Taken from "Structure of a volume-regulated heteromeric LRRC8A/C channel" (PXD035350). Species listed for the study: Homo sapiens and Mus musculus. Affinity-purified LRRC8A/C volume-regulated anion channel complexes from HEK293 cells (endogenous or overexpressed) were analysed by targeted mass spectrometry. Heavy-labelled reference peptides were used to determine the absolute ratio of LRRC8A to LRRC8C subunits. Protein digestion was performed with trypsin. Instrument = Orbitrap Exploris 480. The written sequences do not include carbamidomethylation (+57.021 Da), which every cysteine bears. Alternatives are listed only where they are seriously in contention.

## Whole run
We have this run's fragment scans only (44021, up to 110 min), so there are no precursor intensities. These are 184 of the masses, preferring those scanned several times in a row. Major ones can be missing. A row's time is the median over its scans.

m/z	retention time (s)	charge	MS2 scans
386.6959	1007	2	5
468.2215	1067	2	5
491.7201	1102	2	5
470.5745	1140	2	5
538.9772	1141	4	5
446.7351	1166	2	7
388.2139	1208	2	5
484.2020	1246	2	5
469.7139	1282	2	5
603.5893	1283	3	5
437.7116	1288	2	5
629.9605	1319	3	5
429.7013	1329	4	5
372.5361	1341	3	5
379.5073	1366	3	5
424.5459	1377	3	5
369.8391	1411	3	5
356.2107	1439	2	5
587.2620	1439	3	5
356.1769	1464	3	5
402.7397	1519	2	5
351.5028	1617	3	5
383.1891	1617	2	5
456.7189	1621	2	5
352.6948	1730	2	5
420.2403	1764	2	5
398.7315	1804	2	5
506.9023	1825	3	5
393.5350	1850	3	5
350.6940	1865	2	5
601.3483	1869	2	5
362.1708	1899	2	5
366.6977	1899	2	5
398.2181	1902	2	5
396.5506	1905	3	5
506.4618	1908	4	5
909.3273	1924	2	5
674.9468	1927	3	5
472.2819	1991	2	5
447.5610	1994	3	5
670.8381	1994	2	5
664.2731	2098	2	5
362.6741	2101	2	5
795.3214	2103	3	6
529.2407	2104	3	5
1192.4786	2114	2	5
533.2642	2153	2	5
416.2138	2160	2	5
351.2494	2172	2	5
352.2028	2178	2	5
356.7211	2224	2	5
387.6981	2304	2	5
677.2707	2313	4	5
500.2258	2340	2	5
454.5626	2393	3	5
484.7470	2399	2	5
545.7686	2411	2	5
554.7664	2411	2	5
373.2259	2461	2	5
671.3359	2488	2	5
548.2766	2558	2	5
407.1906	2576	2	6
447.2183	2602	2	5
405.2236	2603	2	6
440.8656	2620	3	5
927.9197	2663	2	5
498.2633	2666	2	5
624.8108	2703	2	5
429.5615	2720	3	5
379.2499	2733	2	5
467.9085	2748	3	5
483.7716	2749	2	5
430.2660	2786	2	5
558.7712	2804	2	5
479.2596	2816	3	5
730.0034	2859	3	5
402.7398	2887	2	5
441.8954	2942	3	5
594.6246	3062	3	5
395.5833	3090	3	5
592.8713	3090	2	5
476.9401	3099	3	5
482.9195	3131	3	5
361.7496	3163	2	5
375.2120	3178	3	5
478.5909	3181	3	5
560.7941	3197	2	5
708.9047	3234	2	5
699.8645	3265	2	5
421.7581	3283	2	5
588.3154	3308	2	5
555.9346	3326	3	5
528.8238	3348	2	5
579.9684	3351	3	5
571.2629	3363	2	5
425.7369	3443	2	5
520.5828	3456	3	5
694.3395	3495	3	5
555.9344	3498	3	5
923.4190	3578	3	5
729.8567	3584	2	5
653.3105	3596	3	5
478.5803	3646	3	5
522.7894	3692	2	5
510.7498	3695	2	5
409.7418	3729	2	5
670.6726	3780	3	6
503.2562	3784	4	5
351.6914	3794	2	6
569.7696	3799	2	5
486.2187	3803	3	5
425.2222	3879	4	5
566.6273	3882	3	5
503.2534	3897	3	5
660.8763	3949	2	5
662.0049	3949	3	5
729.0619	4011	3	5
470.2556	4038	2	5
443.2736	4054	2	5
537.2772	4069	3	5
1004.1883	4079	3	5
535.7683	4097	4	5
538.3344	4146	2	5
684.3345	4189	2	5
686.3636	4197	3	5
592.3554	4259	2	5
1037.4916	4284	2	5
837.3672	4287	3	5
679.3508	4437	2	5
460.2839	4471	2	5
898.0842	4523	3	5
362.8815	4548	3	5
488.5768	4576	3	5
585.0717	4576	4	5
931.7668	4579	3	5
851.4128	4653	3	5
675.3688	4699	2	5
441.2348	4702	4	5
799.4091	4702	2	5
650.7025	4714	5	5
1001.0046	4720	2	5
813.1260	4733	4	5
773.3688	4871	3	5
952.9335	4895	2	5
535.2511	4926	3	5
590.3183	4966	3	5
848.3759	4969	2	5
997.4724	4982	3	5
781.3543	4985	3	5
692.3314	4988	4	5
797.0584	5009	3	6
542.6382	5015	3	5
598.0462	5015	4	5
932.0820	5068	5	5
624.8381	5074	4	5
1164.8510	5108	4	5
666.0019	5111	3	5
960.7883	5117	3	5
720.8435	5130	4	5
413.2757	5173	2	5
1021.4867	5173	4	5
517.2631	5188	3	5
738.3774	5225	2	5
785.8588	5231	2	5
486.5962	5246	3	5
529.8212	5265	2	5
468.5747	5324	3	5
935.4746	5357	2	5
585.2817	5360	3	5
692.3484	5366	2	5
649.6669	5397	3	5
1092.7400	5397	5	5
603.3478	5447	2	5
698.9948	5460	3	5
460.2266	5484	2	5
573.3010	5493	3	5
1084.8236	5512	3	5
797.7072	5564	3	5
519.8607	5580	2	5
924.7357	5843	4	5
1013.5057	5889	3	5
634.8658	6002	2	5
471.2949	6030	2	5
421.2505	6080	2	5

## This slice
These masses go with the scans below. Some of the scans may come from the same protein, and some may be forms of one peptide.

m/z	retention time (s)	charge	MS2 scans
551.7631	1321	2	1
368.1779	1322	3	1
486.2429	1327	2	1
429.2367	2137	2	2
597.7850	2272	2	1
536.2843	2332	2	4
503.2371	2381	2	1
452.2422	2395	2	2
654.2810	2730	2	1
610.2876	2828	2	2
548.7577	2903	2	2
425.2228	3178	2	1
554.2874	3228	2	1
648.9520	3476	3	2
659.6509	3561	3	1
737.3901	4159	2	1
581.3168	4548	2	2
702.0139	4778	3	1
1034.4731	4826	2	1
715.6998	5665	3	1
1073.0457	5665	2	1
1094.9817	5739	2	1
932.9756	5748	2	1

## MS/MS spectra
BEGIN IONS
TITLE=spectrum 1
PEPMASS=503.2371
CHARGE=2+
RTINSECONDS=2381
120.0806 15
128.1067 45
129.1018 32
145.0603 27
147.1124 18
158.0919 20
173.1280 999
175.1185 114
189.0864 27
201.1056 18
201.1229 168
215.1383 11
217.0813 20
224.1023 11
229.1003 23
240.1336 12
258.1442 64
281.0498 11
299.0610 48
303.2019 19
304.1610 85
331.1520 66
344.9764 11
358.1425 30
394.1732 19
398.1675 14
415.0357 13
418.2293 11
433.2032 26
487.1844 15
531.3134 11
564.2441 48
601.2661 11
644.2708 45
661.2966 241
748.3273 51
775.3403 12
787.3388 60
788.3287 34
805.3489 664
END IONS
Matches:
- SIGSPMEER | 99%
Source protein: Intraflagellar transport protein 74 homolog (IFT74, Q96LB3)
Peak identities:
* 173.1280 = a2
* 805.3489 = y7
* 661.2966 = y5
* 201.1229 = b2
* 175.1185 = y1
* 304.1610 = y2
* 331.1520 = y5(2+)
* 258.1442 = b3
* 787.3388 = y7-18
* 748.3273 = y6
* 564.2441 = y4
* 644.2708 = y5-17
* 788.3287 = y7-17
* 358.1425 = int(PME)
* 145.0603 = int(GS)
* 433.2032 = y3
* 229.1003 = int(PM)
* 158.0919 = y1-17
* 394.1732 = y7-18(2+)
* 201.1056 = int(PM-28)
* 487.1844 = int(PMEE)
* 240.1336 = b3-18

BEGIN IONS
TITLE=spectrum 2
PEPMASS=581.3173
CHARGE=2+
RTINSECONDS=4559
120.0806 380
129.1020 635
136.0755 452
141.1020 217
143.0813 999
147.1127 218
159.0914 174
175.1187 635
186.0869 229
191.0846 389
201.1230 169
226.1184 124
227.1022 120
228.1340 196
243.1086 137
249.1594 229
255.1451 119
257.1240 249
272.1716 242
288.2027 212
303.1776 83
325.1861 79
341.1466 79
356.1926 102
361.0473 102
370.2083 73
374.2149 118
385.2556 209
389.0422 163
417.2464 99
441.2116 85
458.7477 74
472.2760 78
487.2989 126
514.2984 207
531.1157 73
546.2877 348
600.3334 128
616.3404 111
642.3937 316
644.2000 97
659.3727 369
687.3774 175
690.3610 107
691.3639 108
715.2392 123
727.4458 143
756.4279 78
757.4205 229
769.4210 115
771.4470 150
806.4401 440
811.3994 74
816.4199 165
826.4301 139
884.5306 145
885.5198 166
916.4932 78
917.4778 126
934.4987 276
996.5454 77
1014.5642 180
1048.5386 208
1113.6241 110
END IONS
Matches:
- INQFIEEIR | 99%
Source protein: Intraflagellar transport protein 74 homolog (IFT74, Q96LB3)
Peak identities:
* 175.1187 = y1
* 806.4401 = y6
* 120.0806 = imm F
* 659.3727 = y5
* 546.2877 = y4
* 934.4987 = y7
* 288.2027 = y2
* 1048.5386 = y8
* 228.1340 = b2
* 917.4778 = y7-17
* 616.3404 = b5
* 356.1926 = b3
* 417.2464 = y3
* 916.4932 = y7-18
* 458.7477 = y7-18(2+)

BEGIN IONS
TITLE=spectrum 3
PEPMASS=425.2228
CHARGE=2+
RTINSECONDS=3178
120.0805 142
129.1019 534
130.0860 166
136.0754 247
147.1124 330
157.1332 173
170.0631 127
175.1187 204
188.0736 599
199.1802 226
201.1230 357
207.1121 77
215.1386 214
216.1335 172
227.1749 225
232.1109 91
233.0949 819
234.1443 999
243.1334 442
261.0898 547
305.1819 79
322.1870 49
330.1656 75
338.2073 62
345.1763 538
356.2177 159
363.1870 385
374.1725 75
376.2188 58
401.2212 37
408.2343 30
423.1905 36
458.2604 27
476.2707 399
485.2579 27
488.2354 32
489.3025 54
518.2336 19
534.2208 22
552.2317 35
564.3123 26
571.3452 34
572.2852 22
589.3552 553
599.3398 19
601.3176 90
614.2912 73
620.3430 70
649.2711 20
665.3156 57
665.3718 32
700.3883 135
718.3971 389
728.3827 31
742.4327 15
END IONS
Matches:
- MELLESK | 99%
Source protein: Intraflagellar transport protein 74 homolog (IFT74, Q96LB3)
Peak identities:
* 234.1443 = y2
* 233.0949 = a2
* 589.3552 = y5
* 261.0898 = b2
* 345.1763 = y3-18
* 129.1019 = y1-18
* 243.1334 = int(EL)
* 476.2707 = y4
* 718.3971 = y6
* 363.1870 = y3
* 147.1124 = y1
* 199.1802 = int(LL-28)
* 227.1749 = int(LL)
* 215.1386 = int(EL-28)
* 216.1335 = y2-18
* 130.0860 = y1-17
* 356.2177 = int(ELL)
* 700.3883 = y6-18
* 374.1725 = b3
* 330.1656 = int(LES)
* 338.2073 = int(ELL-18)
* 571.3452 = y5-18
* 458.2604 = y4-18
* 485.2579 = int(ELLE)

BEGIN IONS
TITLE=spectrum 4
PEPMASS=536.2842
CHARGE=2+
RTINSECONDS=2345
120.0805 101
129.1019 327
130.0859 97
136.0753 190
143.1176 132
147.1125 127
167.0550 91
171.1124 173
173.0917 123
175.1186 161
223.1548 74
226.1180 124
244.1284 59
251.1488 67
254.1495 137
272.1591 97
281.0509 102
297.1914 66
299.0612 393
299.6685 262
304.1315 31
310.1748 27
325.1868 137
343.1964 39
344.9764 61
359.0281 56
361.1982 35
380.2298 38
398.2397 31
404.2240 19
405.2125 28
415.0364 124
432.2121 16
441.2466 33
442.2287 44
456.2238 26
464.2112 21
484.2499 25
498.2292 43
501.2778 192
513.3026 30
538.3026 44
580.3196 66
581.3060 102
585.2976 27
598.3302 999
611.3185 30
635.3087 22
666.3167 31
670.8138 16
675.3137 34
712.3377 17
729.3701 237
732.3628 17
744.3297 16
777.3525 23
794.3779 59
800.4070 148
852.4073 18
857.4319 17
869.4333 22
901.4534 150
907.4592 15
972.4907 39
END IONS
Matches:
- VATAMPPGTAR | 99%
Source protein: Intraflagellar transport protein 74 homolog (IFT74, Q96LB3)
Peak identities:
* 598.3302 = y6
* 299.6685 = y6(2+)
* 729.3701 = y7
* 501.2778 = y5
* 171.1124 = b2
* 175.1186 = y1
* 901.4534 = y9
* 800.4070 = y8
* 254.1495 = b3-18
* 325.1868 = b4-18
* 143.1176 = a2
* 226.1180 = int(ATA-18)
* 173.0917 = int(AT)
* 581.3060 = y6-17
* 272.1591 = b3
* 580.3196 = y6-18
* 244.1284 = int(ATA)
* 442.2287 = y9-18(2+)
* 972.4907 = y10
* 343.1964 = b4
* 304.1315 = int(TAM)
* 456.2238 = b5-18
* 484.2499 = y5-17
* 404.2240 = y4
* 712.3377 = y7-17

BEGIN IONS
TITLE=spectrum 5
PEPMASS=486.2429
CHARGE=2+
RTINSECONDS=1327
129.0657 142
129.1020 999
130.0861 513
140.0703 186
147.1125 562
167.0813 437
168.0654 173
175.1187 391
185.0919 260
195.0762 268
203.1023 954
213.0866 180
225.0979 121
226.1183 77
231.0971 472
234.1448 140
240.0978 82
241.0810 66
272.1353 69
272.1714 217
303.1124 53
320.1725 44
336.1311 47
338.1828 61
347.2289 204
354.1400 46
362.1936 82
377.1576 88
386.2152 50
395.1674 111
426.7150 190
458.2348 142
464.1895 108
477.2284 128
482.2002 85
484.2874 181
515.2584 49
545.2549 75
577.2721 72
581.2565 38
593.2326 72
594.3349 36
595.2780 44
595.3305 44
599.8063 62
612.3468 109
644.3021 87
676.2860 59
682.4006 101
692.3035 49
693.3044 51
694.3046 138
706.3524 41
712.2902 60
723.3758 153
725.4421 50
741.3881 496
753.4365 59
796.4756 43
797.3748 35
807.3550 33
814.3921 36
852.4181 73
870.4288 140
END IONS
Matches:
- TEEQHSLK | 99%
Source protein: Intraflagellar transport protein 74 homolog (IFT74, Q96LB3)
Peak identities:
* 129.1020 = y1-18
* 203.1023 = a2
* 147.1125 = y1
* 130.0861 = y1-17
* 741.3881 = y6
* 231.0971 = b2
* 347.2289 = y3
* 426.7150 = y7-18(2+)
* 484.2874 = y4
* 213.0866 = b2-18
* 723.3758 = y6-18
* 870.4288 = y7
* 225.0979 = int(HS)
* 395.1674 = int(EQH)
* 612.3468 = y5
* 377.1576 = int(EQH-18)
* 482.2002 = int(EQHS)
* 362.1936 = y6-18(2+)
* 852.4181 = y7-18
* 338.1828 = int(HSL)
* 712.2902 = b6
* 320.1725 = int(HSL-18)
* 594.3349 = y5-18
* 807.3550 = b7-18

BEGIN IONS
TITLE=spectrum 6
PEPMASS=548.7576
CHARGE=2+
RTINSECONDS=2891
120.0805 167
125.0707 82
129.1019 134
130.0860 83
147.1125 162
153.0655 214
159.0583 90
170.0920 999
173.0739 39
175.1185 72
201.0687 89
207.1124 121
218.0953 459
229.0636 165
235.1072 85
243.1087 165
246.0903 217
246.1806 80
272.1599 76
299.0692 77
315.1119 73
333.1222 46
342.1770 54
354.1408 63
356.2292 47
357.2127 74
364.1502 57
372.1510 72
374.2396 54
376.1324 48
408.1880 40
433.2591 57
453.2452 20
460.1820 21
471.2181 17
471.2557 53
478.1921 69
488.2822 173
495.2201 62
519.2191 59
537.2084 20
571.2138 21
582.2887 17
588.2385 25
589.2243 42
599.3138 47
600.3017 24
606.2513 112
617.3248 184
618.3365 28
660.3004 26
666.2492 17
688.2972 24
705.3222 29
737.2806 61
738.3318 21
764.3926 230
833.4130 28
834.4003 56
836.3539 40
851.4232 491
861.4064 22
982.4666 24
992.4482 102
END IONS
Matches:
- NMSFENQVK | 99%
Source protein: Intraflagellar transport protein 74 homolog (IFT74, Q96LB3)
Peak identities:
* 851.4232 = y7
* 218.0953 = a2
* 764.3926 = y6
* 246.0903 = b2
* 617.3248 = y5
* 488.2822 = y4
* 120.0805 = imm F
* 229.0636 = b2-17
* 243.1087 = int(NQ)
* 147.1125 = y1
* 129.1019 = y1-18
* 207.1124 = int(SF-28)
* 235.1072 = int(SF)
* 130.0860 = y1-17
* 246.1806 = y2
* 357.2127 = y3-17
* 315.1119 = b3-18
* 372.1510 = int(ENQ)
* 478.1921 = int(SFEN)
* 354.1408 = int(ENQ-18)
* 519.2191 = int(FENQ)
* 364.1502 = int(SFE)
* 834.4003 = y7-17
* 342.1770 = int(NQV)
* 374.2396 = y3
* 471.2557 = y4-17
* 356.2292 = y3-18
* 599.3138 = y5-18
* 333.1222 = b3
* 833.4130 = y7-18
* 982.4666 = y8
* 600.3017 = y5-17
* 471.2181 = int(ENQV)

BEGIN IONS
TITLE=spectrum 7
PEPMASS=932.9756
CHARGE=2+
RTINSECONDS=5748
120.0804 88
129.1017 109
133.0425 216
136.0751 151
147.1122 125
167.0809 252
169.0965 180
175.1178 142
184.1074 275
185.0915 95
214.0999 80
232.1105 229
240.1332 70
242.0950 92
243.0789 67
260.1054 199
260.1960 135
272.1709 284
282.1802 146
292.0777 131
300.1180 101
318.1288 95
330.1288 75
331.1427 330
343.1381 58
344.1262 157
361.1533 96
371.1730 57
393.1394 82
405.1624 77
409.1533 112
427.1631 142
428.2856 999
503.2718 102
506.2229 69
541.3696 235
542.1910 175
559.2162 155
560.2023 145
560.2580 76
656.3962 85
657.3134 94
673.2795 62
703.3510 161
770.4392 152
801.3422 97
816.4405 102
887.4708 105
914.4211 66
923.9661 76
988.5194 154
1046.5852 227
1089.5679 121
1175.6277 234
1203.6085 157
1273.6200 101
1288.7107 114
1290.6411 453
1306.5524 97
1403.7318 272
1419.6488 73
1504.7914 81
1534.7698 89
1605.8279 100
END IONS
Matches:
- QMTTDLEIYNDLPALK | 99%
Source protein: Intraflagellar transport protein 74 homolog (IFT74, Q96LB3)
Peak identities:
* 428.2856 = y4
* 1403.7318 = y12
* 541.3696 = y5
* 1175.6277 = y10
* 232.1105 = a2
* 1046.5852 = y9
* 260.1054 = b2
* 169.0965 = int(PA)
* 344.1262 = b3-17
* 559.2162 = b5-18
* 770.4392 = y7
* 136.0751 = imm Y
* 282.1802 = int(LPA)
* 560.2023 = b5-17
* 260.1960 = y2
* 147.1122 = y1
* 1288.7107 = y11
* 129.1017 = y1-18
* 300.1180 = int(TTD-18)
* 1605.8279 = y14
* 801.3422 = b7-18
* 1306.5524 = b11-18
* 361.1533 = b3
* 318.1288 = int(TTD)
* 242.0950 = b2-18
* 656.3962 = y6
* 393.1394 = int(YND)
* 1504.7914 = y13
* 923.9661 = p-18(2+)
* 1419.6488 = b12-18
* 506.2229 = int(IYND)
* 243.0789 = b2-17
* 914.4211 = b8-18
* 673.2795 = b6-17

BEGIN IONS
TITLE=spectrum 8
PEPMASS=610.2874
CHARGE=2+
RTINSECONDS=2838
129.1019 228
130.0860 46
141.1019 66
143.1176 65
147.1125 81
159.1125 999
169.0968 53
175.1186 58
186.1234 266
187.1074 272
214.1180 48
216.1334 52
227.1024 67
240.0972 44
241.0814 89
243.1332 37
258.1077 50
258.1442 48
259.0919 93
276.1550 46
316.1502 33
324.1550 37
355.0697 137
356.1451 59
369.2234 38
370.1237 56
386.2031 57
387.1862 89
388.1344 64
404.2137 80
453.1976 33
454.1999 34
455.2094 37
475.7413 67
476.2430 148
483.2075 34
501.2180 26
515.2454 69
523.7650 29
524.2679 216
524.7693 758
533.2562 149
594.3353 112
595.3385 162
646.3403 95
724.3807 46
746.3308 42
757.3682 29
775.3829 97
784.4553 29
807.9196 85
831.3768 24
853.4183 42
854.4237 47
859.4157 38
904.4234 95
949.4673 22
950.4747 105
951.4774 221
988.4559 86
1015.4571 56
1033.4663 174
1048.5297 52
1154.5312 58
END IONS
Matches:
- SVEEEIEQEK | 99%
Source protein: Intraflagellar transport protein 74 homolog (IFT74, Q96LB3)
Peak identities:
* 159.1125 = a2
* 187.1074 = b2
* 129.1019 = y1-18
* 1033.4663 = y8
* 533.2562 = y4
* 775.3829 = y6
* 646.3403 = y5
* 904.4234 = y7
* 387.1862 = y3-17
* 147.1125 = y1
* 404.2137 = y3
* 515.2454 = y4-18
* 388.1344 = int(EEE)
* 386.2031 = y3-18
* 1015.4571 = y8-18
* 370.1237 = int(EEE-18)
* 169.0968 = b2-18
* 258.1442 = y2-18
* 276.1550 = y2
* 130.0860 = y1-17
* 316.1502 = b3
* 757.3682 = y6-18
* 501.2180 = int(EEEI)

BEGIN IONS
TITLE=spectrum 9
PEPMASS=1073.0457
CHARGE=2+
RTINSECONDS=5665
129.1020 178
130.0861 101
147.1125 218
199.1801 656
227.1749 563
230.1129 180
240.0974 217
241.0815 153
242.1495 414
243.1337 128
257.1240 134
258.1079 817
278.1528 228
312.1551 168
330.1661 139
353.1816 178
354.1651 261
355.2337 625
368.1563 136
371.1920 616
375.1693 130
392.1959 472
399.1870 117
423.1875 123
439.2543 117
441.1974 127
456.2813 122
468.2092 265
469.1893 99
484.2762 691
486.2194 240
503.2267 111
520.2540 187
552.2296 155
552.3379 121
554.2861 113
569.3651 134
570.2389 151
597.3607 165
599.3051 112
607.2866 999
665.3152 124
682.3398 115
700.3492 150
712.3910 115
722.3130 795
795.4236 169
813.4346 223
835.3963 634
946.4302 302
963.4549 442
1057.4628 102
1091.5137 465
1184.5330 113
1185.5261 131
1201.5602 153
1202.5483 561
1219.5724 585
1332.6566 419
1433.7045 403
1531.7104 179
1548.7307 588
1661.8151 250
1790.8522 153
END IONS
Matches:
- LLQELDTLQQQLDSQNMK | 99%
Source protein: Intraflagellar transport protein 74 homolog (IFT74, Q96LB3)
Peak identities:
* 607.2866 = y5
* 258.1079 = int(QE)
* 722.3130 = y6
* 484.2762 = b4
* 199.1801 = a2
* 835.3963 = y7
* 355.2337 = b3
* 371.1920 = int(LQE)
* 1548.7307 = y13
* 1219.5724 = y10
* 227.1749 = b2
* 1202.5483 = y10-17
* 392.1959 = y3
* 1091.5137 = y9
* 963.4549 = y8
* 1332.6566 = y11
* 242.1495 = int(LQ)
* 1433.7045 = y12
* 946.4302 = y8-17
* 1661.8151 = y14
* 486.2194 = int(QELD)
* 278.1528 = y2
* 813.4346 = b7
* 147.1125 = y1
* 240.0974 = int(QE-18)
* 520.2540 = y4
* 230.1129 = int(QE-28)
* 1531.7104 = y13-17
* 353.1816 = int(LQE-18)
* 129.1020 = y1-18
* 795.4236 = b7-18
* 312.1551 = int(LDT-18)
* 597.3607 = b5
* 1201.5602 = y10-18
* 1790.8522 = y15
* 330.1661 = int(LDT)
* 257.1240 = int(QQ)
* 569.3651 = a5
* 375.1693 = y3-17
* 243.1337 = int(EL)
* 456.2813 = a4
* 712.3910 = b6
* 503.2267 = y4-17
* 130.0861 = y1-17

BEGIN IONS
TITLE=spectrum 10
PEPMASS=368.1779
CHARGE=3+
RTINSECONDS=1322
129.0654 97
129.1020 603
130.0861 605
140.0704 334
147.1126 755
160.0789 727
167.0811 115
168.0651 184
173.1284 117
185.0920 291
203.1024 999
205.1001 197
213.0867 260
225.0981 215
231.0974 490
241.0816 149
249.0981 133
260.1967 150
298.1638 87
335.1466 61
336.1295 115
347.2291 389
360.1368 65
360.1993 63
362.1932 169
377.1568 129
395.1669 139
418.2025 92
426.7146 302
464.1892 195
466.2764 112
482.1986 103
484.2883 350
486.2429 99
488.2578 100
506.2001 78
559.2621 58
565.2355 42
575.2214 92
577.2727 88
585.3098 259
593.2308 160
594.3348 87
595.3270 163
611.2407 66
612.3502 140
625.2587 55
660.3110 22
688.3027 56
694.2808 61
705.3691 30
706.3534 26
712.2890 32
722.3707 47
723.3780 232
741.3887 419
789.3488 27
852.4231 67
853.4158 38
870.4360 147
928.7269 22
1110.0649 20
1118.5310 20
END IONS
Against scan 5, this peptide measures about 131.04 Da heavier. The peaks in common include scan 5's y1, y3, y4, y5, y6 and y7.
Matches:
- MTEEQHSLK | 99%
Source protein: Intraflagellar transport protein 74 homolog (IFT74, Q96LB3)
Peak identities:
* 147.1126 = y1
* 130.0861 = y1-17
* 129.1020 = y1-18
* 741.3887 = y6
* 347.2291 = y3
* 484.2883 = y4
* 426.7146 = y7-18(2+)
* 723.3780 = y6-18
* 205.1001 = a2
* 362.1932 = y6-18(2+)
* 260.1967 = y2
* 870.4360 = y7
* 612.3502 = y5
* 395.1669 = int(EQH)
* 377.1568 = int(EQH-18)
* 466.2764 = y4-18
* 482.1986 = int(EQHS)
* 486.2429 = y8(2+)
* 298.1638 = y5-17(2+)
* 594.3348 = y5-18
* 852.4231 = y7-18

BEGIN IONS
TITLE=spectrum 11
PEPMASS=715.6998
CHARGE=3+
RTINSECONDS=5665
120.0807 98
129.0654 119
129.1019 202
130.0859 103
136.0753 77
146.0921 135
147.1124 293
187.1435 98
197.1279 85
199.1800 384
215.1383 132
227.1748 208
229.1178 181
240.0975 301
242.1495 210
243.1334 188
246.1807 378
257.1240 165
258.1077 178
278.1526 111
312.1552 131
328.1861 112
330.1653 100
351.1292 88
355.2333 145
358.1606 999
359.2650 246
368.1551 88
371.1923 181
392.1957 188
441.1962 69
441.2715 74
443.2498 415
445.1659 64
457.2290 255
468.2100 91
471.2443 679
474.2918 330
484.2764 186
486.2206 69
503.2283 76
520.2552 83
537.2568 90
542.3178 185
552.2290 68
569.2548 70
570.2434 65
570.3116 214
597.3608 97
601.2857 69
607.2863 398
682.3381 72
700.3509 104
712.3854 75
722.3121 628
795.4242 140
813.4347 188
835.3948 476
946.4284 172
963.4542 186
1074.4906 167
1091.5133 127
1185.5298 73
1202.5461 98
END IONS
The same neutral mass as scan 9, in a different charge state and at about the same time. The peaks in common include scan 9's y2, y3, y4, y5, y6, y7, y8 and y9.
Matches:
- LLQELDTLQQQLDSQNMK | 99%
Source protein: Intraflagellar transport protein 74 homolog (IFT74, Q96LB3)
Peak identities:
* 358.1606 = int(ELD)
* 722.3121 = y6
* 835.3948 = y7
* 443.2498 = int(LDTL)
* 607.2863 = y5
* 199.1800 = a2
* 147.1124 = y1
* 227.1748 = b2
* 129.1019 = y1-18
* 392.1957 = y3
* 813.4347 = b7
* 484.2764 = b4
* 963.4542 = y8
* 371.1923 = int(LQE)
* 946.4284 = y8-17
* 1074.4906 = y9-17
* 355.2333 = b3
* 795.4242 = b7-18
* 312.1552 = int(LDT-18)
* 1091.5133 = y9
* 278.1526 = y2
* 130.0859 = y1-17
* 330.1653 = int(LDT)
* 1202.5461 = y10-17
* 597.3608 = b5
* 537.2568 = y9-18(2+)
* 520.2552 = y4
* 503.2283 = y4-17
* 712.3854 = b6
* 601.2857 = y10-18(2+)
* 486.2206 = int(QELD)
* 445.1659 = int(DSQN)

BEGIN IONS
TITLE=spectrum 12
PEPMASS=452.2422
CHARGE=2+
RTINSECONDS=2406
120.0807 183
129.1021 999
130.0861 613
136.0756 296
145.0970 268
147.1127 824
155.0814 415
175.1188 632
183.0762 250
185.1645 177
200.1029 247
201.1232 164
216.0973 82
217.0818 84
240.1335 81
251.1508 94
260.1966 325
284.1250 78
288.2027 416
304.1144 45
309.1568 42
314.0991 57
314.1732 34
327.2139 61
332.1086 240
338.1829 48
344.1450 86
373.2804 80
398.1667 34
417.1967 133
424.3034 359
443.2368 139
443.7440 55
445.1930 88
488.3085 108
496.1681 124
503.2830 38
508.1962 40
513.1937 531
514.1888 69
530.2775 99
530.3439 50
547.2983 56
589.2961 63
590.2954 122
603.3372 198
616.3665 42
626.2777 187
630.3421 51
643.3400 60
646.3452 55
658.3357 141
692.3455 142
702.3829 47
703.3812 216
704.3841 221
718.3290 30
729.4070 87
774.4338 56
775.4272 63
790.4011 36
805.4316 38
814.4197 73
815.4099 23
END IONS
Matches:
- QATDDIIK | 99%
Source protein: Intraflagellar transport protein 74 homolog (IFT74, Q96LB3)
Peak identities:
* 129.1021 = y1-18
* 147.1127 = y1
* 130.0861 = y1-17
* 513.1937 = b5-18
* 260.1966 = y2
* 183.0762 = b2-17
* 200.1029 = b2
* 332.1086 = int(TDD)
* 704.3841 = y6
* 603.3372 = y5
* 626.2777 = b6-18
* 443.2368 = p-18(2+)
* 488.3085 = y4
* 445.1930 = int(TDDI)
* 344.1450 = int(DDI)
* 373.2804 = y3
* 284.1250 = b3-17
* 775.4272 = y7
* 314.0991 = int(TDD-18)
* 398.1667 = b4-18

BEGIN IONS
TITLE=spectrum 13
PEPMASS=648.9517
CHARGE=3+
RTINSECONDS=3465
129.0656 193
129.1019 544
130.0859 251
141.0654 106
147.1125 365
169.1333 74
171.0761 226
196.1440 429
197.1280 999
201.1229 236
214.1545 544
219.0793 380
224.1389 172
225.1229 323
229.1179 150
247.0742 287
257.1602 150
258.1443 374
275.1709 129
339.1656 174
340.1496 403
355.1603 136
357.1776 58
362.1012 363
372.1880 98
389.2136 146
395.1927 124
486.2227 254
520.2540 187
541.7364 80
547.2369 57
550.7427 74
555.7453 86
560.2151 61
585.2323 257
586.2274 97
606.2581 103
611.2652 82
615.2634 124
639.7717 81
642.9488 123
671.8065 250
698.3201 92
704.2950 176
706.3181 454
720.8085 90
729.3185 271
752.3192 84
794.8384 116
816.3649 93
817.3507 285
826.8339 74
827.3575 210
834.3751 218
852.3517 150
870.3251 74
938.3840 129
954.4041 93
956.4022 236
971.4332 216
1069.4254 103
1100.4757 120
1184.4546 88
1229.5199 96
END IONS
Matches:
- QLDMDLEEHQGEMNQK | 99%
Source protein: Intraflagellar transport protein 74 homolog (IFT74, Q96LB3)
Peak identities:
* 214.1545 = a2
* 129.1019 = y1-18
* 706.3181 = y6
* 340.1496 = b3-17
* 219.0793 = int(DM-28)
* 258.1443 = y2-17
* 147.1125 = y1
* 362.1012 = int(DMD)
* 225.1229 = b2-17
* 247.0742 = int(DM)
* 817.3507 = y7-17
* 729.3185 = y12(2+)
* 585.2323 = b5-18
* 486.2227 = y8(2+)
* 130.0859 = y1-17
* 671.8065 = y11(2+)
* 956.4022 = b8-18
* 201.1229 = int(LD-28)
* 834.3751 = y7
* 971.4332 = y8
* 827.3575 = b7-18
* 520.2540 = y4
* 704.2950 = b12-18(2+)
* 339.1656 = b3-18
* 224.1389 = b2-18
* 852.3517 = y14(2+)
* 257.1602 = y2-18
* 229.1179 = int(LD)
* 389.2136 = y3
* 275.1709 = y2
* 615.2634 = y10(2+)
* 642.9488 = p-18(3+)
* 1100.4757 = y9
* 794.8384 = y13(2+)
* 606.2581 = y10-18(2+)
* 372.1880 = y3-17
* 1229.5199 = y10
* 954.4041 = y8-17
* 816.3649 = y7-18
* 698.3201 = b6-18
* 720.8085 = y12-17(2+)
* 611.2652 = b10-18(2+)
* 639.7717 = b11-18(2+)
* 541.7364 = y9-18(2+)
* 550.7427 = y9(2+)
* 826.8339 = b14-18(2+)
* 357.1776 = b3
* 547.2369 = b9-18(2+)

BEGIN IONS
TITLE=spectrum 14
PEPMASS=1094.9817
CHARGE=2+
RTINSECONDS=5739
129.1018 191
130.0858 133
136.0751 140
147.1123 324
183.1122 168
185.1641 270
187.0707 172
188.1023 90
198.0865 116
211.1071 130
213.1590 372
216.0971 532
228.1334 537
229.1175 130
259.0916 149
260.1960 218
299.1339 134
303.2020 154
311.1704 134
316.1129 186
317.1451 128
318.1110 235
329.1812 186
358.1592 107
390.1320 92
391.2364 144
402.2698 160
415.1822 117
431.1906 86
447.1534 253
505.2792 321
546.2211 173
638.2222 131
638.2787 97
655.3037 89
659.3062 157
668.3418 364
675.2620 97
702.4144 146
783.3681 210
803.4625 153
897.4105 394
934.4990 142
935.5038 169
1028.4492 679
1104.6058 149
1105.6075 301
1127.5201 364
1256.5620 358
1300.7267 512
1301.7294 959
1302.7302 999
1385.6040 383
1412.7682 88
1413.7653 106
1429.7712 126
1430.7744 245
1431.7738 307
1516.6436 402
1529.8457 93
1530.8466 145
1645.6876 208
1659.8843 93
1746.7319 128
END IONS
Matches:
- LNTNTEMEEVMNDYNMLK | 99%
Source protein: Intraflagellar transport protein 74 homolog (IFT74, Q96LB3)
Peak identities:
* 1028.4492 = y8
* 228.1334 = b2
* 1516.6436 = y12
* 897.4105 = y7
* 1385.6040 = y11
* 1127.5201 = y9
* 668.3418 = y5
* 1256.5620 = y10
* 147.1123 = y1
* 505.2792 = y4
* 260.1960 = y2
* 783.3681 = y6
* 1645.6876 = y13
* 129.1018 = y1-18
* 329.1812 = b3
* 391.2364 = y3
* 136.0751 = imm Y
* 311.1704 = b3-18
* 299.1339 = int(TNT-18)
* 130.0858 = y1-17
* 211.1071 = b2-17
* 1746.7319 = y14
* 317.1451 = int(TNT)
* 358.1592 = int(EEV)
* 390.1320 = int(EME)
* 655.3037 = b6-18
* 431.1906 = int(NTNT)
Looks chimeric with: VIMGEEVEPVGLMTGSGVVGVK (2+, m/z 1094.07): b2 213.1590, y3 303.2020, y4 402.2698, b6 659.3062, y8 702.4144, y9 803.4625, y10 934.4990, y12 1104.6058, y14 1300.7267, y15 1429.7712

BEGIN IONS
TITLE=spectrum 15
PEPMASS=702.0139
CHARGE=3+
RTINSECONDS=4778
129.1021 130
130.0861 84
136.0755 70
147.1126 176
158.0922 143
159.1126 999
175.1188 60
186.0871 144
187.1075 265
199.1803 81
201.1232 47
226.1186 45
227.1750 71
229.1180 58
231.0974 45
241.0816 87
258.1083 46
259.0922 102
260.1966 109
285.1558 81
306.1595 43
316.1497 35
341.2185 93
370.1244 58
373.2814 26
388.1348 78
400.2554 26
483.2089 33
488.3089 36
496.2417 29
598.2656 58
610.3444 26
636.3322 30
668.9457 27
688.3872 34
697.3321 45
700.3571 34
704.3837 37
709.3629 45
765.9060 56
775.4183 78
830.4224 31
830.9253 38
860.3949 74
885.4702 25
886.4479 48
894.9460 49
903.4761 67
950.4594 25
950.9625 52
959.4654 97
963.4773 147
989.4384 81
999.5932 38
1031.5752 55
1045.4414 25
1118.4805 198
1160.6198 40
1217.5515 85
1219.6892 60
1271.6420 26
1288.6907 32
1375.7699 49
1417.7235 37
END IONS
Against scan 8, the neutral mass is about 884.46 Da heavier. The peaks in common include scan 8's b2, b3 and y1. Moved by the same mass: scan 8's y2 to 1160.6198 (y10 here), y4 to 1417.7235 (y12 here).
Matches:
- SVEEEIEQEKQATDDIIK | 99%
Source protein: Intraflagellar transport protein 74 homolog (IFT74, Q96LB3)
Peak identities:
* 159.1126 = a2
* 187.1075 = b2
* 147.1126 = y1
* 129.1021 = y1-18
* 260.1966 = y2
* 259.0922 = int(EE)
* 959.4654 = y16(2+)
* 241.0816 = int(EE-18)
* 130.0861 = y1-17
* 199.1803 = int(II-28)
* 388.1348 = int(EEE)
* 775.4183 = y7
* 227.1750 = int(II)
* 903.4761 = y8
* 370.1244 = int(EEE-18)
* 229.1180 = int(VE)
* 765.9060 = y13(2+)
* 1031.5752 = y9
* 950.9625 = y16-17(2+)
* 894.9460 = y15(2+)
* 886.4479 = y8-17
* 201.1232 = int(VE-28)
* 258.1083 = int(EQ)
* 709.3629 = y12(2+)
* 231.0974 = int(EE-28)
* 1160.6198 = y10
* 830.9253 = y14(2+) isotope
* 704.3837 = y6
* 1417.7235 = y12
* 488.3089 = y4
* 316.1497 = b3
* 700.3571 = y12-18(2+)
* 830.4224 = y14(2+)
* 636.3322 = y11-17(2+)
* 1271.6420 = y11-17
* 373.2814 = y3
* 885.4702 = y8-18
* 950.4594 = y16-18(2+)
Looks chimeric with: NAVEEYVYEMR (2+, m/z 701.82): y1 175.1188, b2 186.0871, b3 285.1558, y2 306.1595, y4 598.2656, y5 697.3321, y6 860.3949, y7 989.4384, y8 1118.4805, y9 1217.5515

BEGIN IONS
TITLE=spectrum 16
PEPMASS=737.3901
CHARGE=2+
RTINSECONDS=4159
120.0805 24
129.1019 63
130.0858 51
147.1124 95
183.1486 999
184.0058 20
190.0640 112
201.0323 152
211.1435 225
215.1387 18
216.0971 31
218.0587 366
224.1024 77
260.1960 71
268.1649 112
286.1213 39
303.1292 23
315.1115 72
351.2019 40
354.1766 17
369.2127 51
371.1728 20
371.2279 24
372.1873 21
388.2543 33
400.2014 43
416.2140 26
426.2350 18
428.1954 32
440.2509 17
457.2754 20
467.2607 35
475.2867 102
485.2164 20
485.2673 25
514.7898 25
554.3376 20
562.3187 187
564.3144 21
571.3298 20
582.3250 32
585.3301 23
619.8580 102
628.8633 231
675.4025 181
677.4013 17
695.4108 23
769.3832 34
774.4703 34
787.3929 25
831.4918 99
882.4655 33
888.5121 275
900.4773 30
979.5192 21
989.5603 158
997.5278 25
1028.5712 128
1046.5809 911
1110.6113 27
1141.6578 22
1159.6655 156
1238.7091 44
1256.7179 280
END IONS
Matches:
- GCPIGTGGVLSSQIK | 99%
Source protein: Intraflagellar transport protein 74 homolog (IFT74, Q96LB3)
Peak identities:
* 183.1486 = int(PI-28)
* 1046.5809 = y11
* 218.0587 = b2
* 1256.7179 = y13
* 888.5121 = y9
* 628.8633 = y13(2+)
* 211.1435 = int(PI)
* 562.3187 = y5
* 675.4025 = y6
* 989.5603 = y10
* 1159.6655 = y12
* 1028.5712 = y11-18
* 190.0640 = a2
* 268.1649 = int(PIG)
* 619.8580 = y13-18(2+)
* 475.2867 = y4
* 831.4918 = y8
* 147.1124 = y1
* 315.1115 = b3
* 260.1960 = y2
* 129.1019 = y1-18
* 130.0858 = y1-17
* 369.2127 = int(PIGT)
* 1238.7091 = y13-18
* 400.2014 = a4
* 774.4703 = y7
* 388.2543 = y3
* 428.1954 = b4
* 216.0971 = int(SQ)
* 416.2140 = int(LSSQ)
* 514.7898 = y11-18(2+)
* 371.2279 = y3-17
* 303.1292 = int(SSQ)
* 1141.6578 = y12-18
* 457.2754 = y4-18
* 485.2164 = b5
* 571.3298 = y12-18(2+)
* 371.1728 = int(CPI)
* 426.2350 = int(PIGTG)

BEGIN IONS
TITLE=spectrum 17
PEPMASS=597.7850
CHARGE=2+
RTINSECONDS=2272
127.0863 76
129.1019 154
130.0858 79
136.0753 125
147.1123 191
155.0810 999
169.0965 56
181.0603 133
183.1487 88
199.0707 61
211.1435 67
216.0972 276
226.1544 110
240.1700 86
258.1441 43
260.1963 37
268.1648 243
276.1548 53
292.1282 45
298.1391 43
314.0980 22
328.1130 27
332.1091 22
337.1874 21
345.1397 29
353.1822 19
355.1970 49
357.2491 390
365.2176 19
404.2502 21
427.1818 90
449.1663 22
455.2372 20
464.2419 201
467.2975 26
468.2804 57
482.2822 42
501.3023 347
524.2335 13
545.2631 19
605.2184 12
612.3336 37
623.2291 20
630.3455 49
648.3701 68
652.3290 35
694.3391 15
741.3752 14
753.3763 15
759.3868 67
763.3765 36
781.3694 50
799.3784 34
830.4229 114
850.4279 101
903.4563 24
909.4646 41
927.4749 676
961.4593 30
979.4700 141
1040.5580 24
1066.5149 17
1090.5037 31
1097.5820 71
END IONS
Matches:
- SQESDYQPIK | 99%
Source protein: Intraflagellar transport protein 74 homolog (IFT74, Q96LB3)
Peak identities:
* 357.2491 = y3
* 216.0972 = b2
* 147.1123 = y1
* 129.1019 = y1-18
* 979.4700 = y8
* 136.0753 = imm Y
* 850.4279 = y7
* 130.0858 = y1-17
* 648.3701 = y5
* 199.0707 = b2-17
* 468.2804 = y4-17
* 260.1963 = y2
* 1090.5037 = y9-17
* 961.4593 = y8-18
* 345.1397 = b3
* 328.1130 = b3-17
* 467.2975 = y4-18
* 314.0980 = int(ESD-18)
* 332.1091 = int(ESD)
* 545.2631 = y9-18(2+)

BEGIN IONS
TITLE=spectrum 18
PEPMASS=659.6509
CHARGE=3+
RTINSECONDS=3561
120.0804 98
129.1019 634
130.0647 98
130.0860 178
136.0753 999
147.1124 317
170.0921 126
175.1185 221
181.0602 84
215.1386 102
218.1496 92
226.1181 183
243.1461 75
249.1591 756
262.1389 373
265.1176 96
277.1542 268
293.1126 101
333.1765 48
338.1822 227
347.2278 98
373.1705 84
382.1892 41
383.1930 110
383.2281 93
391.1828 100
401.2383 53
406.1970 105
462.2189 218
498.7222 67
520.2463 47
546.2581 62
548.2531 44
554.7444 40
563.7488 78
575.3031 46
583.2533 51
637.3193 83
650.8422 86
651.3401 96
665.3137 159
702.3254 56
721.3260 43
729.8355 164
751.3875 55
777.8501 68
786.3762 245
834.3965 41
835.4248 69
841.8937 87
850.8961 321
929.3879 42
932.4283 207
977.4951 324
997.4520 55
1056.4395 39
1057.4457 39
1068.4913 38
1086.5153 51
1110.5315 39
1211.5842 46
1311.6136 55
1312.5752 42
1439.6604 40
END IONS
Matches:
- LYELESHRDQMIAEDK | 99%
Source protein: Intraflagellar transport protein 74 homolog (IFT74, Q96LB3)
Peak identities:
* 136.0753 = imm Y
* 249.1591 = a2
* 129.1019 = y1-18
* 262.1389 = y2
* 850.8961 = y14(2+)
* 147.1124 = y1
* 277.1542 = b2
* 786.3762 = y13(2+)
* 462.2189 = y4
* 932.4283 = y15(2+)
* 130.0860 = y1-17
* 729.8355 = y12(2+)
* 665.3137 = y11(2+)
* 406.1970 = b3
* 293.1126 = int(YE)
* 391.1828 = y3
* 265.1176 = int(YE-28)
* 841.8937 = y14-18(2+)
* 373.1705 = y3-18
* 1311.6136 = y11-18
* 575.3031 = y5
* 721.3260 = y12-17(2+)
* 834.3965 = y7

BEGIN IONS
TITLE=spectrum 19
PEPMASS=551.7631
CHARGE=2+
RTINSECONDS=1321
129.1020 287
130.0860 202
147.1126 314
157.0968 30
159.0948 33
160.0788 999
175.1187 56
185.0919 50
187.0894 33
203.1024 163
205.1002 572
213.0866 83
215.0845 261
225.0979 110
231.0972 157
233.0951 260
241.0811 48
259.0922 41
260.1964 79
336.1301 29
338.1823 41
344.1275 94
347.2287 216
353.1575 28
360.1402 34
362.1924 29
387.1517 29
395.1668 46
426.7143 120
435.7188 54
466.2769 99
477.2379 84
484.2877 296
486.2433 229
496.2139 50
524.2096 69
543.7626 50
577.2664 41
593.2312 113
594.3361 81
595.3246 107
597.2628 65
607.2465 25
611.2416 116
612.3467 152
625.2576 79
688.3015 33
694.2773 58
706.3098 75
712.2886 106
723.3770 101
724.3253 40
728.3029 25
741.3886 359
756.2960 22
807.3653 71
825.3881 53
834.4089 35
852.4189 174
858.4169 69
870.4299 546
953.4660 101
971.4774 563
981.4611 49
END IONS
The same neutral mass as scan 10, at another charge and at about the same time. The peaks in common include that scan's y1, y2, y3, y4, y5, y6, y7 and y8(2+).
Matches:
- MTEEQHSLK | 99%
Source protein: Intraflagellar transport protein 74 homolog (IFT74, Q96LB3)
Peak identities:
* 205.1002 = a2
* 971.4774 = y8
* 870.4299 = y7
* 741.3886 = y6
* 147.1126 = y1
* 484.2877 = y4
* 129.1020 = y1-18
* 215.0845 = b2-18
* 233.0951 = b2
* 486.2433 = y8(2+)
* 347.2287 = y3
* 130.0860 = y1-17
* 852.4189 = y7-18
* 203.1024 = int(TE-28)
* 231.0972 = int(TE)
* 612.3467 = y5
* 426.7143 = y7-18(2+)
* 225.0979 = int(HS)
* 595.3246 = y5-17
* 723.3770 = y6-18
* 953.4660 = y8-18
* 466.2769 = y4-18
* 344.1275 = b3-18
* 477.2379 = y8-18(2+)
* 213.0866 = int(TE-18)
* 594.3361 = y5-18
* 260.1964 = y2
* 524.2096 = int(EEQH)
* 435.7188 = y7(2+)
* 241.0811 = int(EE-18)
* 395.1668 = int(EQH)
* 259.0922 = int(EE)
* 338.1823 = int(HSL)
* 360.1402 = int(TEE)
* 362.1924 = y6-18(2+)
* 387.1517 = int(EEQ)
* 353.1575 = int(QHS)
* 728.3029 = a6
* 756.2960 = b6

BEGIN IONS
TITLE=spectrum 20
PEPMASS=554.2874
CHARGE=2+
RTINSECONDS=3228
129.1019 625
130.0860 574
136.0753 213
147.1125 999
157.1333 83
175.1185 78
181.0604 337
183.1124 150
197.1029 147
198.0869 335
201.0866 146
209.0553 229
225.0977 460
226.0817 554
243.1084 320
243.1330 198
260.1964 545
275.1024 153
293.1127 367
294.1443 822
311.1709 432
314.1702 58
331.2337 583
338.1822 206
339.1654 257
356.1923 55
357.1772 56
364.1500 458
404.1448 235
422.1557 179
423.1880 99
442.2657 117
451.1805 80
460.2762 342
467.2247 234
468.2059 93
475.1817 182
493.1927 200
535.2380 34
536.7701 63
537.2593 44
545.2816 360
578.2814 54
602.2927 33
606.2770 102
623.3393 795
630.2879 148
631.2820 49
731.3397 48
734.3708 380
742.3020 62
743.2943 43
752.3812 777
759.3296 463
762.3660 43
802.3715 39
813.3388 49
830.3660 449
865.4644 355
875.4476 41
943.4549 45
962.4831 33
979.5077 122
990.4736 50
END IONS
Matches:
- QNIEYEALK | 99%
Source protein: Intraflagellar transport protein 74 homolog (IFT74, Q96LB3)
Peak identities:
* 147.1125 = y1
* 623.3393 = y5
* 752.3812 = y6
* 129.1019 = y1-18
* 331.2337 = y3
* 130.0860 = y1-17
* 226.0817 = b2-17
* 260.1964 = y2
* 759.3296 = b6-18
* 225.0977 = b2-18
* 364.1500 = int(YEA)
* 830.3660 = b7-18
* 734.3708 = y6-18
* 293.1127 = int(EY)
* 545.2816 = p-18(2+)
* 865.4644 = y7
* 460.2762 = y4
* 243.1084 = b2
* 339.1654 = b3-17
* 404.1448 = int(EYE-18)
* 467.2247 = b4-18
* 136.0753 = imm Y
* 338.1822 = b3-18
* 493.1927 = int(EYEA)
* 243.1330 = int(IE)
* 422.1557 = int(EYE)
* 275.1024 = int(EY-18)
* 630.2879 = b5-18
* 201.0866 = int(EA)
* 979.5077 = y8
* 442.2657 = y4-18
* 468.2059 = b4-17
* 314.1702 = int(EAL)
* 357.1772 = int(NIE)
* 356.1923 = b3
* 943.4549 = b8-18
* 535.2380 = int(IEYE)
* 962.4831 = y8-17

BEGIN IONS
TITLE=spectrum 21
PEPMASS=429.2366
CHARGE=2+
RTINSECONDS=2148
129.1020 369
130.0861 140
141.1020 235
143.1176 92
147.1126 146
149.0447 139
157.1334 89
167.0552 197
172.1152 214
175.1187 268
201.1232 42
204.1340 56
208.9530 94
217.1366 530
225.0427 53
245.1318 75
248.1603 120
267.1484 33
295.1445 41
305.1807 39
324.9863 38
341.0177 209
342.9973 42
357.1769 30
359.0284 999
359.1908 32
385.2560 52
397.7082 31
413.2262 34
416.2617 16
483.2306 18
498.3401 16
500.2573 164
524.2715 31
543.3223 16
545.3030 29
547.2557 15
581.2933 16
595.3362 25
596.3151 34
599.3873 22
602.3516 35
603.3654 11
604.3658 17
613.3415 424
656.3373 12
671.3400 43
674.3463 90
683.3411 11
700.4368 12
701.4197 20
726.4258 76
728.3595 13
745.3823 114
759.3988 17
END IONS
Matches:
- MILSTHR | 98%
Source protein: Intraflagellar transport protein 74 homolog (IFT74, Q96LB3)
Peak identities:
* 217.1366 = a2
* 613.3415 = y5
* 175.1187 = y1
* 500.2573 = y4
* 726.4258 = y6
* 245.1318 = b2
* 596.3151 = y5-17
* 413.2262 = y3
* 595.3362 = y5-18
* 483.2306 = y4-17

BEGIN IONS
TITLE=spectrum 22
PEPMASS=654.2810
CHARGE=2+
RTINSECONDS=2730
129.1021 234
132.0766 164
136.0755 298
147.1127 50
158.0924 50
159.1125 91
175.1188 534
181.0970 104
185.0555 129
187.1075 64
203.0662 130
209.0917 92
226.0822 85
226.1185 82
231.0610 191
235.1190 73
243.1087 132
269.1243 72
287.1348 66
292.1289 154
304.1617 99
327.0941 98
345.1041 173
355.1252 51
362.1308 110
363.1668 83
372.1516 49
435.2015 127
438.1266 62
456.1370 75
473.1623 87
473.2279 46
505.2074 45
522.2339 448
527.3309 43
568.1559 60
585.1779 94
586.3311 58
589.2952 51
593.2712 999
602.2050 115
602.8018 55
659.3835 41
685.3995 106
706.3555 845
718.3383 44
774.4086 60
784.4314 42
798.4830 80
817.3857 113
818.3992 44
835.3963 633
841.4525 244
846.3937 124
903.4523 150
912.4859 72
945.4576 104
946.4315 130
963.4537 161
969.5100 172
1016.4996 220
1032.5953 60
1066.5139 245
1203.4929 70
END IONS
Matches:
- DDNQEIASMER | 99%
Source protein: Intraflagellar transport protein 74 homolog (IFT74, Q96LB3)
Peak identities:
* 593.2712 = y5
* 706.3555 = y6
* 835.3963 = y7
* 175.1188 = y1
* 522.2339 = y4
* 231.0610 = b2
* 345.1041 = b3
* 963.4537 = y8
* 243.1087 = int(NQ)
* 946.4315 = y8-17
* 203.0662 = a2
* 435.2015 = y3
* 602.2050 = b5
* 817.3857 = y7-18
* 304.1617 = y2
* 327.0941 = b3-18
* 585.1779 = b5-17
* 473.1623 = b4
* 456.1370 = b4-17
* 287.1348 = y2-17
* 158.0924 = y1-17
* 372.1516 = int(NQE)
* 473.2279 = y8-18(2+)
* 505.2074 = y4-17

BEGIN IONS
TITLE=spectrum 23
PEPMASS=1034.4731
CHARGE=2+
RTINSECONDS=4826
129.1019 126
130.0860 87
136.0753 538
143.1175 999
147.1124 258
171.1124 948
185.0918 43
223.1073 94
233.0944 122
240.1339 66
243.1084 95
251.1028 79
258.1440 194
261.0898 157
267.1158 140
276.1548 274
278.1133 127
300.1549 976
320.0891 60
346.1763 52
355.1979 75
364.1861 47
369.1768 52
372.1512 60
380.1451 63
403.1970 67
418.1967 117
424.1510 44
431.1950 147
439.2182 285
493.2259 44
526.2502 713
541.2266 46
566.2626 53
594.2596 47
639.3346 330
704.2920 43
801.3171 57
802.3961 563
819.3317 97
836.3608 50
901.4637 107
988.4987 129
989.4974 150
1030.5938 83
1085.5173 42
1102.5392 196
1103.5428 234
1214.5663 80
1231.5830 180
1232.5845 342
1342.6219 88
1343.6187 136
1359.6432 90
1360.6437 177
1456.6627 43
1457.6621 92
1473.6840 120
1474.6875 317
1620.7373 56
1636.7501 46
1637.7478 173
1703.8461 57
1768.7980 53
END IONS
Matches:
- GIEMYNQENSVYLSYEK via the M+1 peak | 99%
Source protein: Intraflagellar transport protein 74 homolog (IFT74, Q96LB3)
Peak identities:
* 143.1175 = a2
* 300.1549 = b3
* 171.1124 = b2
* 526.2502 = y4
* 802.3961 = y6
* 136.0753 = imm Y
* 1232.5845 = y10 isotope
* 639.3346 = y5
* 1474.6875 = y12 isotope
* 439.2182 = y3
* 276.1548 = y2
* 147.1124 = y1
* 1103.5428 = y9 isotope
* 1102.5392 = y9
* 258.1440 = y2-18
* 1231.5830 = y10
* 1360.6437 = y11 isotope
* 1637.7478 = y13 isotope
* 261.0898 = int(EM)
* 989.4974 = y8 isotope
* 431.1950 = b4
* 1343.6187 = y11-17 isotope
* 988.4987 = y8
* 278.1133 = int(YN)
* 129.1019 = y1-18
* 233.0944 = int(EM-28)
* 1473.6840 = y12
* 901.4637 = y7
* 819.3317 = b7-17
* 243.1084 = int(NQ)
* 223.1073 = int(SY-28)
* 1457.6621 = y12-17 isotope
* 1359.6432 = y11
* 1342.6219 = y11-17
* 130.0860 = y1-17
* 1214.5663 = y10-17
* 251.1028 = int(SY)
* 380.1451 = int(SYE)
* 372.1512 = int(NQE)
* 566.2626 = a5
* 346.1763 = int(YLS-18)
* 836.3608 = b7
* 594.2596 = b5
* 364.1861 = int(YLS)
* 1636.7501 = y13
* 424.1510 = int(EMY)
* 493.2259 = int(LSYE)
* 1456.6627 = y12-17
* 1085.5173 = y9-17

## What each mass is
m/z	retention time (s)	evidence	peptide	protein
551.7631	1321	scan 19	MTEEQHSLK	IFT74
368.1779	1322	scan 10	MTEEQHSLK	IFT74
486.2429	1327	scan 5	TEEQHSLK	IFT74
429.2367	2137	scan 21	MILSTHR	IFT74
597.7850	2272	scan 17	SQESDYQPIK	IFT74
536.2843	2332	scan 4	VATAMPPGTAR	IFT74
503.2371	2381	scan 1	SIGSPMEER	IFT74
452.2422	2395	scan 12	QATDDIIK	IFT74
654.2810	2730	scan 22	DDNQEIASMER	IFT74
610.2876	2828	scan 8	SVEEEIEQEK	IFT74
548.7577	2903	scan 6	NMSFENQVK	IFT74
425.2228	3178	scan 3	MELLESK	IFT74
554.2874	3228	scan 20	QNIEYEALK	IFT74
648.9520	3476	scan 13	QLDMDLEEHQGEMNQK	IFT74
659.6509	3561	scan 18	LYELESHRDQMIAEDK	IFT74
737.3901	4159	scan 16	GCPIGTGGVLSSQIK	IFT74
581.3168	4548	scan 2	INQFIEEIR	IFT74
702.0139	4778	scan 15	SVEEEIEQEKQATDDIIK	IFT74
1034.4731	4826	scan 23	GIEMYNQENSVYLSYEK via the M+1 peak	IFT74
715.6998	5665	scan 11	LLQELDTLQQQLDSQNMK	IFT74
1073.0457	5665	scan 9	LLQELDTLQQQLDSQNMK	IFT74
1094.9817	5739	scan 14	LNTNTEMEEVMNDYNMLK	IFT74
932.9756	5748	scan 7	QMTTDLEIYNDLPALK	IFT74

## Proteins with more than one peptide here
- Scans 1, 2, 3, 4, 5, 6, 7, 8, 9, 10, 11, 12, 13, 14, 15, 16, 17, 18, 19, 20, 21, 22 and 23: 21 peptides of Intraflagellar transport protein 74 homolog (IFT74, Q96LB3). These scans cover residues 37-47, 52-66, 118-134, 160-177, 203-229, 240-257, 281-305, 314-324, 333-357, 456-471, 476-491, 506-512, 522-530 and 567-576 of its 600 residues.